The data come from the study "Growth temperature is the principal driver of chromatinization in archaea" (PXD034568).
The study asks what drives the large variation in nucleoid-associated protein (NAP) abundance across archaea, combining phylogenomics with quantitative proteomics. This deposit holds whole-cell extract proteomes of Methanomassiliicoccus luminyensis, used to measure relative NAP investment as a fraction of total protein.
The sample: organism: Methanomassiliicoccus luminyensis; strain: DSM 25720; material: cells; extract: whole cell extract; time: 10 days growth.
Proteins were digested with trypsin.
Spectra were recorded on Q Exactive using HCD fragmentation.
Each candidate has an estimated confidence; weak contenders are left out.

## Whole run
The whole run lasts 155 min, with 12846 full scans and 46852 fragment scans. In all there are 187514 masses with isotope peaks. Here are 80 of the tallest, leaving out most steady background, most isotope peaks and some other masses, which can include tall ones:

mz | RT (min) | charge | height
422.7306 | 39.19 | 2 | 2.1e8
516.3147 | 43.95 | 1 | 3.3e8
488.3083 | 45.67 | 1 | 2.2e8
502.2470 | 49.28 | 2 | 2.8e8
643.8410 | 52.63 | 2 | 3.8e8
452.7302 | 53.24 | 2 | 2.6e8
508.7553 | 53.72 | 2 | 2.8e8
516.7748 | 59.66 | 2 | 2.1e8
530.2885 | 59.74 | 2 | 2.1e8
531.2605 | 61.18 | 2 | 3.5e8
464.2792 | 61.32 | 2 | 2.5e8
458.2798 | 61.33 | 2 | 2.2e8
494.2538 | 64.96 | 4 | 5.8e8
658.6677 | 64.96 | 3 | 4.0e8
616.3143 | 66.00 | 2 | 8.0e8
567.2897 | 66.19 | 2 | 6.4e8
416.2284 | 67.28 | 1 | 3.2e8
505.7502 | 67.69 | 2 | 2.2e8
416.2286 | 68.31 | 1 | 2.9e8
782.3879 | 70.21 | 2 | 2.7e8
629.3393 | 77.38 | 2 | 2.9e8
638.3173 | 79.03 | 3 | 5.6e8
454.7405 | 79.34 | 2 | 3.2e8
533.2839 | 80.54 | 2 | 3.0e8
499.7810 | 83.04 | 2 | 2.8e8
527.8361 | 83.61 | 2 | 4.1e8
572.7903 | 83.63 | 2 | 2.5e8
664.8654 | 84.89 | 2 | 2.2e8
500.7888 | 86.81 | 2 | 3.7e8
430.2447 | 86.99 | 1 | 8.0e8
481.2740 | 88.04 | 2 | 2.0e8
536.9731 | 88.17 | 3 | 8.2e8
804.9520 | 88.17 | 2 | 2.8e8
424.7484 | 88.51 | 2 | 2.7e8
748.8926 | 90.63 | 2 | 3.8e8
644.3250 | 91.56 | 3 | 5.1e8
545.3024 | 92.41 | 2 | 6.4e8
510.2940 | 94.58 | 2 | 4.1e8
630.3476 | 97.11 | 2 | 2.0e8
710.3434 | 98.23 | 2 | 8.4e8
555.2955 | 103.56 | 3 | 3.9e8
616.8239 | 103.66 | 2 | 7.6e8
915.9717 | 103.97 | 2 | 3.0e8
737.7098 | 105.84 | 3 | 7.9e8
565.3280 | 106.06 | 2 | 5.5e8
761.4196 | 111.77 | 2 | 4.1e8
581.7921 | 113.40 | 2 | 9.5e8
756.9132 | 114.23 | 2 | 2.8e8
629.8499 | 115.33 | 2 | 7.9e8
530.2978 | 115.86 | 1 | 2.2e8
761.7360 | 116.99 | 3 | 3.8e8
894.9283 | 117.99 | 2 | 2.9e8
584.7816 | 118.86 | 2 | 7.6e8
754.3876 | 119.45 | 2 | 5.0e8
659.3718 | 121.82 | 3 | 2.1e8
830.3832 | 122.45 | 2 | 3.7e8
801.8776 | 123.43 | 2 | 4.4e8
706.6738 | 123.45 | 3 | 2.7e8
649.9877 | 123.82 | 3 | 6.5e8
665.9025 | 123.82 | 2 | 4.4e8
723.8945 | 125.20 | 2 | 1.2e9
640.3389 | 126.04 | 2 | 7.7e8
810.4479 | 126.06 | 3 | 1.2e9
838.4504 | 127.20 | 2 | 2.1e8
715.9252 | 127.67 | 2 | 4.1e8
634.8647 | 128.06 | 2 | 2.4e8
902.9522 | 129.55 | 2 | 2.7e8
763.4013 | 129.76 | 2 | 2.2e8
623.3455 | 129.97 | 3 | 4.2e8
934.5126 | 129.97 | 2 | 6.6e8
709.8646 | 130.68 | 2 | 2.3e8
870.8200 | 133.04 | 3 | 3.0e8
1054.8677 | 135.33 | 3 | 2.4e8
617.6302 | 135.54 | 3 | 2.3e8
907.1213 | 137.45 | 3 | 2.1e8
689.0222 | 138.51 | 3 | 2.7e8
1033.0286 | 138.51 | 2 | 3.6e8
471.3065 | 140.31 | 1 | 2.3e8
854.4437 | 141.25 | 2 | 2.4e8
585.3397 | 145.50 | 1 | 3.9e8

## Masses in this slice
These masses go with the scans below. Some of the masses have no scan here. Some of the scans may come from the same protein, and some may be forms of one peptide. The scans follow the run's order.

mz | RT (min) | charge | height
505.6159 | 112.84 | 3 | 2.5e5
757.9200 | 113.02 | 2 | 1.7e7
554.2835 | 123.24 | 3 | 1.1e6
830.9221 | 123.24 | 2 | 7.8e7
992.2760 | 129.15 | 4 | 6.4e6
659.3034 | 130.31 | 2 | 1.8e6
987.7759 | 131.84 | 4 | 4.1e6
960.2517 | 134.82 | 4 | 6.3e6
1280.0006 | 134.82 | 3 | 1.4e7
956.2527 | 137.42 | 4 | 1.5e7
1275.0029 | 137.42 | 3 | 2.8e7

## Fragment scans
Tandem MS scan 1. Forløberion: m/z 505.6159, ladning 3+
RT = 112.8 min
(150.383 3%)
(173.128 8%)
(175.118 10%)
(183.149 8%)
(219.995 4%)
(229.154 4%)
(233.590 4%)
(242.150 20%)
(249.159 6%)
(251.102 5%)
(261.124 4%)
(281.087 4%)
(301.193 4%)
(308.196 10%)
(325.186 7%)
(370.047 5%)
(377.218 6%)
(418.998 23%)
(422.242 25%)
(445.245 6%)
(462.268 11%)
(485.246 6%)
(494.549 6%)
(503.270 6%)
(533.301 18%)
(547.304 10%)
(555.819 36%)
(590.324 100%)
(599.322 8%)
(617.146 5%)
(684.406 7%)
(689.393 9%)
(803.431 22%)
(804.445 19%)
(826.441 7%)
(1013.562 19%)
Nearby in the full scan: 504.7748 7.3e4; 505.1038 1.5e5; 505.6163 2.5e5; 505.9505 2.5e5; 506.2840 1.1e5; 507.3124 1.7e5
Peak identities:
y6: 590.32
y11^2+: 555.82
PPIN internal: 422.24
y8: 803.43
b3: 242.15
y10: 1013.56
y5: 533.30
y4: 462.27
PPI internal: 308.20
y1: 175.12
y11-17^2+: 547.30
y7: 689.39
b6: 599.32
PIN internal: 325.19
b8: 826.44
y4-17: 445.25
YP internal: 261.12
ID: AGIYPPINVGASLSR
Probability correct: 99%

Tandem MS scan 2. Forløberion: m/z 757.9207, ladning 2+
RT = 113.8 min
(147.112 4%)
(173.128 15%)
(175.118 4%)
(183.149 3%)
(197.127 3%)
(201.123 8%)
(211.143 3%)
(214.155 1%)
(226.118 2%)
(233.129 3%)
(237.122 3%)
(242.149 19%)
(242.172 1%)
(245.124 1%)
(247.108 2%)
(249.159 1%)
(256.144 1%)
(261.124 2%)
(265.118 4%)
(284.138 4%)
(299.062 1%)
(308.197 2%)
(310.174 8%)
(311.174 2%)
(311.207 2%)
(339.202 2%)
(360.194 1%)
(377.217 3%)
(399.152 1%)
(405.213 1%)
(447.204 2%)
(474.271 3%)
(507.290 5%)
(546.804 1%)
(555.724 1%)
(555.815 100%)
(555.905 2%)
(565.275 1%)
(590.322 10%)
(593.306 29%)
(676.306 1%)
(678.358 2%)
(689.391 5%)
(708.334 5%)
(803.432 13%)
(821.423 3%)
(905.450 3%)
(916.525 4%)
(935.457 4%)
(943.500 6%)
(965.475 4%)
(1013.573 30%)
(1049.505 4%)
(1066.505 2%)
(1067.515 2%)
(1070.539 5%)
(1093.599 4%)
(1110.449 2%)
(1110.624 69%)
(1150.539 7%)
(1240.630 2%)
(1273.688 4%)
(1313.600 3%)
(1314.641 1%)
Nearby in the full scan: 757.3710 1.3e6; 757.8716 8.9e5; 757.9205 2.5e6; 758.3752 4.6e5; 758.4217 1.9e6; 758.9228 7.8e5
Same neutral mass as scan 1, in a different charge state. The peaks in common include scan 1's b3, y1, y6, y7, y8, y10 and y11^2+.
Peak identities:
y11^2+: 555.82
y11: 1110.62
y10: 1013.57
b3: 242.15
SL-28 internal: 173.13
y8: 803.43
y6: 590.32
SL internal: 201.12
y10^2+: 507.29
y7: 689.39
y11-17: 1093.60
y12: 1273.69
y9: 916.53
y1: 175.12
PI-28 internal: 183.15
a4: 377.22
PI internal: 211.14
YP-28 internal: 233.13
YP internal: 261.12
PPI internal: 308.20
b4: 405.21
a3: 214.16
y2-17: 245.12
y11-18^2+: 546.80
ID: AGIYPPINVGASLSR
Probability correct: 99%

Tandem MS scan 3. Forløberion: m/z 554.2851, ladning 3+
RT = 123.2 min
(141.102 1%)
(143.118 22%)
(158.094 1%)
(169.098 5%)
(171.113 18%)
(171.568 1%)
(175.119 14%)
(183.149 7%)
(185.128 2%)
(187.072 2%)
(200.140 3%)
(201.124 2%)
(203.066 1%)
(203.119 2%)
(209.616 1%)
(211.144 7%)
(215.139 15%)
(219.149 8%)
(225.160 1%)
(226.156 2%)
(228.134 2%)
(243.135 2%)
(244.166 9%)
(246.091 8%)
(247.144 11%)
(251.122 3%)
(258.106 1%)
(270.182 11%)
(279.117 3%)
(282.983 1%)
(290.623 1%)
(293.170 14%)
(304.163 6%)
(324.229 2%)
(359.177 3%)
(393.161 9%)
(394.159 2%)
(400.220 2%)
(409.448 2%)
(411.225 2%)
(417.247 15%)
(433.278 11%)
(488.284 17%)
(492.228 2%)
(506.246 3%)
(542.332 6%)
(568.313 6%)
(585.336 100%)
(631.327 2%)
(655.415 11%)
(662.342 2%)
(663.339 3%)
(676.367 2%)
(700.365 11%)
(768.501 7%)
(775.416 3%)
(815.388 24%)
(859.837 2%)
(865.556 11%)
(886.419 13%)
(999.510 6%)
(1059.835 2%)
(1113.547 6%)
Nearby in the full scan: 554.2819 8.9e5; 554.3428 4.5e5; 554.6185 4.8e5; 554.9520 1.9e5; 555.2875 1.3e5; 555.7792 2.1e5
Peak identities:
y5: 585.34
y7: 815.39
a2: 143.12
b2: 171.11
y4: 488.28
b4: 417.25
IE-28 internal: 215.14
y1: 175.12
y5^2+: 293.17
y8: 886.42
b3: 270.18
y6: 700.37
VF internal: 247.14
FMN internal: 393.16
VF-28 internal: 219.15
MN internal: 246.09
y2: 304.16
y5-17: 568.31
y9: 999.51
y10: 1113.55
PA internal: 169.10
FMNL internal: 506.25
NL-28 internal: 200.14
FM-28 internal: 251.12
FM internal: 279.12
b7: 775.42
MNL internal: 359.18
IE internal: 243.14
AD internal: 187.07
NL internal: 228.13
VFMN internal: 492.23
b6: 662.34
y3-17: 400.22
LA internal: 185.13
PAIE internal: 411.23
PA-28 internal: 141.10
y1-17: 158.09
ID: AVVFMNLADDPAIER
Probability correct: 99%

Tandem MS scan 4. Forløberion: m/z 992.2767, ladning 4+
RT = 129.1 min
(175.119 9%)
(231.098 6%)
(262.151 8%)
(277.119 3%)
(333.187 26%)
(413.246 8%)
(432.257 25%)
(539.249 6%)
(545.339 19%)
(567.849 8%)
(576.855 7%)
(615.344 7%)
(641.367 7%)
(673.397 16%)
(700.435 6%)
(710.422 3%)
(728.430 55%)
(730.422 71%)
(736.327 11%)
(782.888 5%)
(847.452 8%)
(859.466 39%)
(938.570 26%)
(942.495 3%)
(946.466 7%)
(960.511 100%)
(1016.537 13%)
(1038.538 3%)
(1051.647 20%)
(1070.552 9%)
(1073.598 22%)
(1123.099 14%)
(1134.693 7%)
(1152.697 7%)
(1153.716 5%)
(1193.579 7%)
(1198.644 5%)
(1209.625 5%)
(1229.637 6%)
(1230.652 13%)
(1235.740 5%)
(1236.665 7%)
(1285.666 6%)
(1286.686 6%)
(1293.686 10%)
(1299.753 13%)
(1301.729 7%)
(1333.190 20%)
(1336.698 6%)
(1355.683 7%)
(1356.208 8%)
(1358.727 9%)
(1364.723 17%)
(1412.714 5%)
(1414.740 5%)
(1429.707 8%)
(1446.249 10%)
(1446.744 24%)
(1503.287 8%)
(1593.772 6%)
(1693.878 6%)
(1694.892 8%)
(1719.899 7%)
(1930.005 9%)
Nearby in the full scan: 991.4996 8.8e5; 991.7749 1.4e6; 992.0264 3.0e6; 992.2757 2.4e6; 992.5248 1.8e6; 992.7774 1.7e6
Peak identities:
y9: 960.51
y7: 730.42
b7: 728.43
y8: 859.47
y3: 333.19
b9: 938.57
y4: 432.26
b27^2+ iso1: 1446.74
y10: 1073.60
b10: 1051.65
y25^2+: 1333.19
y5: 545.34
b26^2+: 1364.72
y6: 673.40
b21^2+: 1123.10
b12: 1299.75
b27^2+: 1446.25
y12: 1293.69
y18: 1930.01
y1: 175.12
b26-17^2+: 1356.21
y2: 262.15
b11-18^2+: 567.85
b8^2+: 413.25
y16: 1719.90
b12-18^2+: 641.37
y11: 1236.67
b11^2+: 576.86
b11-18: 1134.69
b6: 615.34
b11: 1152.70
a7: 700.44
TE internal: 231.10
b24^2+: 1285.67
b12-64: 1235.74
y22^2+: 1198.64
y9-18: 942.50
b7-18: 710.42
ID: KGSITQIPILTM[Oxidation]PGDDITHPIPDLTGYITEGQIVASR selected as M+2
Probability correct: 99%

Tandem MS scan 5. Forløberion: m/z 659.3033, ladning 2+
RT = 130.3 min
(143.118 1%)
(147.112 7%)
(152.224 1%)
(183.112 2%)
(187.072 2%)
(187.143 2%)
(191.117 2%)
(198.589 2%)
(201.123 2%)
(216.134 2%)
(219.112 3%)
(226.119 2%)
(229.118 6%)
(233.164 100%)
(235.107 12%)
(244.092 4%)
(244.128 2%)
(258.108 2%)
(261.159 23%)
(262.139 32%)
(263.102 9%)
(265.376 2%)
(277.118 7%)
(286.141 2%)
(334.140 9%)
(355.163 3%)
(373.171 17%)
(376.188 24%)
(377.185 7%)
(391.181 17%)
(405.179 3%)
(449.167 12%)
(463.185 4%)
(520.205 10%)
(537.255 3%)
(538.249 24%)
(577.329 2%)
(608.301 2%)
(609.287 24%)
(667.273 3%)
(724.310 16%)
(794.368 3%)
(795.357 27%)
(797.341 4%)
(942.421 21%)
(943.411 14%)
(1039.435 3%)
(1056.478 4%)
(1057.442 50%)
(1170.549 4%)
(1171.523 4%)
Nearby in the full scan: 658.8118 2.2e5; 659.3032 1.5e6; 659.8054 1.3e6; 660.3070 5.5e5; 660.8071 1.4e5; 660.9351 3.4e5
Peak identities:
a2: 233.16
y9: 1057.44
y2: 262.14
y7: 795.36
y4: 538.25
b3: 376.19
y5: 609.29
b2: 261.16
y8: 942.42
y3: 391.18
y3-18: 373.17
y6: 724.31
DFAD internal: 449.17
DF-28 internal: 235.11
DFA internal: 334.14
DF internal: 263.10
y1: 147.11
FE internal: 277.12
LD internal: 229.12
b9: 1056.48
y10: 1170.55
FA internal: 219.11
FADA internal: 405.18
y9-18: 1039.44
FA-28 internal: 191.12
ADA internal: 258.11
AD internal: 187.07
y2-18: 244.13
LD-28 internal: 201.12
ID: FLDFADAFEDK
Probability correct: 99%

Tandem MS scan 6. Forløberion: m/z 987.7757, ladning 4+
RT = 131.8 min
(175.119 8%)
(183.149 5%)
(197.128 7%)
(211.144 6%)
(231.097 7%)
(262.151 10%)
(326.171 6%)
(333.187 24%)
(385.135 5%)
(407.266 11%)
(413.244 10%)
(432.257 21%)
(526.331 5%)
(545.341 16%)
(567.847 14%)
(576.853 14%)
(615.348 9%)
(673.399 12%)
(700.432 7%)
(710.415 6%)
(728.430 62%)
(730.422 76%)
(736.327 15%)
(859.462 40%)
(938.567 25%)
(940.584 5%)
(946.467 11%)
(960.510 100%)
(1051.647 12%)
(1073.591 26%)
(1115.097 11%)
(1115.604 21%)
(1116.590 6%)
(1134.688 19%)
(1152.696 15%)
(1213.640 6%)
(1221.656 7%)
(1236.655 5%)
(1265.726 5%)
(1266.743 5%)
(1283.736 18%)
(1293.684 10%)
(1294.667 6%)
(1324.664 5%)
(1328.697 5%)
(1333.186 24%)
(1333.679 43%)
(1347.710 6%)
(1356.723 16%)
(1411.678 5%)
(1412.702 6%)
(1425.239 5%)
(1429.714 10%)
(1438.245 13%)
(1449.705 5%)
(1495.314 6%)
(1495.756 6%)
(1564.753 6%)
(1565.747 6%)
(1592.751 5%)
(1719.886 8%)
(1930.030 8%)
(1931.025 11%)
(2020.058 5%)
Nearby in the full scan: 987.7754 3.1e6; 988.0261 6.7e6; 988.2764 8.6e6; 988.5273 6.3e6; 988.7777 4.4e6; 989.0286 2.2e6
Peak identities:
y9: 960.51
y7: 730.42
b7: 728.43
y25^2+ iso1: 1333.68
y8: 859.46
y10: 1073.59
b9: 938.57
y3: 333.19
y25^2+: 1333.19
y4: 432.26
b21^2+ iso1: 1115.60
b11-18: 1134.69
b12: 1283.74
b26^2+: 1356.72
y5: 545.34
b11: 1152.70
b11-18^2+: 567.85
b11^2+: 576.85
b27^2+: 1438.25
b10: 1051.65
y6: 673.40
b21^2+: 1115.10
y18 iso1: 1931.03
b8^2+: 413.24
y12: 1293.68
y2: 262.15
b6: 615.35
y1: 175.12
y18: 1930.03
y16: 1719.89
a7: 700.43
TE internal: 231.10
b26-18^2+: 1347.71
b7-18: 710.42
IP internal: 211.14
IPD internal: 326.17
y25-17^2+: 1324.66
y11: 1236.66
b10^2+: 526.33
PGDD internal: 385.14
IP-28 internal: 183.15
b12-18: 1265.73
ID: KGSITQIPILTMPGDDITHPIPDLTGYITEGQIVASR
Probability correct: 99%

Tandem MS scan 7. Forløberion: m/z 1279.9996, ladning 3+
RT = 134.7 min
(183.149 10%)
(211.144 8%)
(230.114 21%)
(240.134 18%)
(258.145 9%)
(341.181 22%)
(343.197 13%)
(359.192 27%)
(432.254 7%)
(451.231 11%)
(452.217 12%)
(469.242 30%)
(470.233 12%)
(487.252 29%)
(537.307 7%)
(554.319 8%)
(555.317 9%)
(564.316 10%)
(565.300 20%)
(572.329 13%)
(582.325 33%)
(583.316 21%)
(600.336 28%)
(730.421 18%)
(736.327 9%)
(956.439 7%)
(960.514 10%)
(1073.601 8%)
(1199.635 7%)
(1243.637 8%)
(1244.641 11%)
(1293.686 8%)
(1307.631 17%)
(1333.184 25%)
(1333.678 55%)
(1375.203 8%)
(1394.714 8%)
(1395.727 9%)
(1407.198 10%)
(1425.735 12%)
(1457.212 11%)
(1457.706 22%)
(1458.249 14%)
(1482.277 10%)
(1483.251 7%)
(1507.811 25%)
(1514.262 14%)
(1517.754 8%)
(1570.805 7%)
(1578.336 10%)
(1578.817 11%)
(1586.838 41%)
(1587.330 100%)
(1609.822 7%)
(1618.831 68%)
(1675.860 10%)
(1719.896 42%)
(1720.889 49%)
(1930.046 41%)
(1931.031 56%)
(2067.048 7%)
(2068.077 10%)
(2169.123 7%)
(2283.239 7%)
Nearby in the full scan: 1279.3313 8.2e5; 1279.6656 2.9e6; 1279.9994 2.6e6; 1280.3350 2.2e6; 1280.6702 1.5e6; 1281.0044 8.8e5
Peak identities:
y30-64^2+ iso1: 1587.33
y30^2+: 1618.83
y25^2+ iso1: 1333.68
y16 iso1: 1720.89
y16: 1719.90
y30-64^2+: 1586.84
y18: 1930.05
b6-18: 582.33
b5-18: 469.24
b5: 487.25
b6: 600.34
b4: 359.19
y14: 1507.81
y25^2+: 1333.18
y27^2+ iso1: 1457.71
b4-18: 341.18
TQ internal: 230.11
b6-17: 583.32
y7: 730.42
b3-18: 240.13
ITQ internal: 343.20
b5-17: 470.23
y27^2+: 1457.21
y9: 960.51
IP-28 internal: 183.15
b3: 258.15
y13 iso1: 1395.73
y10: 1073.60
y13: 1394.71
IP internal: 211.14
y12: 1293.69
y10^2+: 537.31
y30-18^2+: 1609.82
y4: 432.25
y19: 2067.05
ID: GSITQIPILTM[Oxidation]PGDDITHPIPDLTGYITEGQIVASR selected as M+2
Probability correct: 90%

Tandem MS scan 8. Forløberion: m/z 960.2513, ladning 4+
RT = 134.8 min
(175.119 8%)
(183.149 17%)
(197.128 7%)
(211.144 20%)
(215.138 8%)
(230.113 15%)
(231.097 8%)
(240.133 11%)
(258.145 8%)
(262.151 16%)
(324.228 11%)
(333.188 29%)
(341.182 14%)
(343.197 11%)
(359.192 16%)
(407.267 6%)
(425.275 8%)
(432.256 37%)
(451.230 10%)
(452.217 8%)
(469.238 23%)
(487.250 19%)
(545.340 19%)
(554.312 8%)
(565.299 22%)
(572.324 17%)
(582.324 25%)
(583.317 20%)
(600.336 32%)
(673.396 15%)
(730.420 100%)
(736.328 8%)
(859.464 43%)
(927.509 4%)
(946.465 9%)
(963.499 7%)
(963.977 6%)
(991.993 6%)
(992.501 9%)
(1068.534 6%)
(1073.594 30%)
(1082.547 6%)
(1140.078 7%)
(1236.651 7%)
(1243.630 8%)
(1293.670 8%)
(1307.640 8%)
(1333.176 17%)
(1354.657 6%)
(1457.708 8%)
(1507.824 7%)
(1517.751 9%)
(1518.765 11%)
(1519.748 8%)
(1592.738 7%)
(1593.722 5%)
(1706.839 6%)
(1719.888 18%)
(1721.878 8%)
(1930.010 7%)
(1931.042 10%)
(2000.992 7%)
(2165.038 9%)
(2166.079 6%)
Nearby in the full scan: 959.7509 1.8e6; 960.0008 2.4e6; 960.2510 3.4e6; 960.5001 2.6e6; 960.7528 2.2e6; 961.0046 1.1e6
Peak identities:
y7: 730.42
y8: 859.46
y4: 432.26
b6: 600.34
y10: 1073.59
y3: 333.19
b6-18: 582.32
b5-18: 469.24
IP internal: 211.14
y5: 545.34
b5: 487.25
y16: 1719.89
IP-28 internal: 183.15
y25^2+: 1333.18
y2: 262.15
b4: 359.19
TQ internal: 230.11
y6: 673.40
b4-18: 341.18
IPI internal: 324.23
ITQ internal: 343.20
b3-18: 240.13
y12: 1293.67
TE internal: 231.10
y1: 175.12
PILT internal: 425.28
IT internal: 215.14
b3: 258.15
IT-18 internal: 197.13
y11: 1236.65
y18: 1930.01
ID: GSITQIPILTM[Oxidation]PGDDITHPIPDLTGYITEGQIVASR selected as M+2
Probability correct: 98%

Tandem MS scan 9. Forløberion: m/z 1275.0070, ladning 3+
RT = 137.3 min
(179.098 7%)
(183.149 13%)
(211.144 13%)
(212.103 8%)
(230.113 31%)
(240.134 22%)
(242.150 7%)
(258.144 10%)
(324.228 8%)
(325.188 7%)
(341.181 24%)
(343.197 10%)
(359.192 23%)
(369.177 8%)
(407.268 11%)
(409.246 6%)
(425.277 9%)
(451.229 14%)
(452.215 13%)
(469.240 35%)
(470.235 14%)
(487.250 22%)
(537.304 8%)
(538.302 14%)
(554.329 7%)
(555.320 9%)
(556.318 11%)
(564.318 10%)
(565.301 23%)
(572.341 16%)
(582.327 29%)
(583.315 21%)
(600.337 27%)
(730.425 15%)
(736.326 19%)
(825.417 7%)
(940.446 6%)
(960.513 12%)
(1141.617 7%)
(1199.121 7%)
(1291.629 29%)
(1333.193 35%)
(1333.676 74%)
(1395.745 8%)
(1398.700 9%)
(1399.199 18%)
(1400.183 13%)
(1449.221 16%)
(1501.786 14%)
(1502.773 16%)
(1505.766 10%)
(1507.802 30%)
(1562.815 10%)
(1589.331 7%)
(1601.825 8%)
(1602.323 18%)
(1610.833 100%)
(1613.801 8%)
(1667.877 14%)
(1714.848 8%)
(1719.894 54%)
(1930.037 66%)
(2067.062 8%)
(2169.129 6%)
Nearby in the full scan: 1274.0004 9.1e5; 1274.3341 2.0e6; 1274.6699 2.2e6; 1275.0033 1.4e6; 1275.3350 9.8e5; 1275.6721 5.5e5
Peak identities:
y30^2+: 1610.83
y18: 1930.04
y16: 1719.89
b5-18: 469.24
y25^2+: 1333.19
TQ internal: 230.11
y14: 1507.80
b6-18: 582.33
b6: 600.34
b4-18: 341.18
b4: 359.19
b5: 487.25
b3-18: 240.13
b6-17: 583.32
y30-17^2+: 1602.32
y26^2+ iso1: 1399.20
y27^2+: 1449.22
a6: 572.34
y7: 730.43
IP-28 internal: 183.15
IP internal: 211.14
y9: 960.51
PILTM internal: 556.32
b3: 258.14
ITQ internal: 343.20
y28^2+: 1505.77
PILT internal: 425.28
y26^2+: 1398.70
y19: 2067.06
y10^2+: 537.30
y30-18^2+: 1601.83
IPI internal: 324.23
TQ-18 internal: 212.10
ITQ-18 internal: 325.19
QI internal: 242.15
ID: GSITQIPILTMPGDDITHPIPDLTGYITEGQIVASR selected as M+3
Probability correct: 90%

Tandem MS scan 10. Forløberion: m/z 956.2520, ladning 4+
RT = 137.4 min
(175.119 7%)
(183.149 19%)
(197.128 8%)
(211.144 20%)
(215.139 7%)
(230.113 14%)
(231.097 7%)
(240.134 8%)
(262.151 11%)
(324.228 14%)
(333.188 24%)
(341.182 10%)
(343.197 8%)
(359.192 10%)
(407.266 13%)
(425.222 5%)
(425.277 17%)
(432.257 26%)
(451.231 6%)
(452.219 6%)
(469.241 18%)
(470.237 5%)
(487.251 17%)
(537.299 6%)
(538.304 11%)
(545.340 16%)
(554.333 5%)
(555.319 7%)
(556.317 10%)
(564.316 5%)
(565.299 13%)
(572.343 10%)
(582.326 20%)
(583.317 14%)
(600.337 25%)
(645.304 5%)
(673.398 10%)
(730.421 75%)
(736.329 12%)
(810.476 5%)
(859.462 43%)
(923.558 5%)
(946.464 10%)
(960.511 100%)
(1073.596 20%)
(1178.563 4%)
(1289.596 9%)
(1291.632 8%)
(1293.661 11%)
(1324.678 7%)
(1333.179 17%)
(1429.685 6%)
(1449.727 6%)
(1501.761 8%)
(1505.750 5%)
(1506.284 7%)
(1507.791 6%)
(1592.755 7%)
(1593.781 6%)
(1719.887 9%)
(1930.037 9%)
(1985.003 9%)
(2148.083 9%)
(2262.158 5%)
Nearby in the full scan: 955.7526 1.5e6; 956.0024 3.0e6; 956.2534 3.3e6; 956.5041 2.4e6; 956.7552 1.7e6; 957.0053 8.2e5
Peak identities:
y9: 960.51
y7: 730.42
y8: 859.46
y4: 432.26
b6: 600.34
y3: 333.19
y10: 1073.60
b6-18: 582.33
IP internal: 211.14
IP-28 internal: 183.15
b5-18: 469.24
b5: 487.25
PILT internal: 425.28
y25^2+: 1333.18
y5: 545.34
TQ internal: 230.11
IPI internal: 324.23
y2: 262.15
y6: 673.40
b4: 359.19
b4-18: 341.18
a6: 572.34
PILTM internal: 556.32
y16: 1719.89
y18: 1930.04
ITQ internal: 343.20
b3-18: 240.13
IT-18 internal: 197.13
y1: 175.12
TE internal: 231.10
IT internal: 215.14
y10^2+: 537.30
b8: 810.48
y28^2+: 1505.75
b9: 923.56
ID: GSITQIPILTMPGDDITHPIPDLTGYITEGQIVASR selected as M+2
Probability correct: 99%

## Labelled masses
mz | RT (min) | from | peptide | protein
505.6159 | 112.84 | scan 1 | AGIYPPINVGASLSR | atpB
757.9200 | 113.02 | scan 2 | AGIYPPINVGASLSR | atpB
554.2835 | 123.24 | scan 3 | AVVFMNLADDPAIER | atpB
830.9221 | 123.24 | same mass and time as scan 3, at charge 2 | AVVFMNLADDPAIER | atpB
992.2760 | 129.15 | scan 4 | KGSITQIPILTM[Oxidation]PGDDITHPIPDLTGYITEGQIVASR selected as M+2 | atpB
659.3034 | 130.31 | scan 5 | FLDFADAFEDK | atpB
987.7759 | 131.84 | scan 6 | KGSITQIPILTMPGDDITHPIPDLTGYITEGQIVASR | atpB
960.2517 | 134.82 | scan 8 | GSITQIPILTM[Oxidation]PGDDITHPIPDLTGYITEGQIVASR selected as M+2 | atpB
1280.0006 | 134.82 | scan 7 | GSITQIPILTM[Oxidation]PGDDITHPIPDLTGYITEGQIVASR selected as M+2 | atpB
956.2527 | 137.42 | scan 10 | GSITQIPILTMPGDDITHPIPDLTGYITEGQIVASR selected as M+2 | atpB
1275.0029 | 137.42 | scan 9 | GSITQIPILTMPGDDITHPIPDLTGYITEGQIVASR selected as M+3 | atpB

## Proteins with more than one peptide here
- Scans 1, 2, 3, 4, 5, 6, 7, 8, 9 and 10: 5 peptides of A-type ATP synthase subunit B (atpB, R9T4G3, Methanomassiliicoccus intestinalis). These scans cover residues 209-223, 297-333, 338-352 and 403-413 of its 463 residues.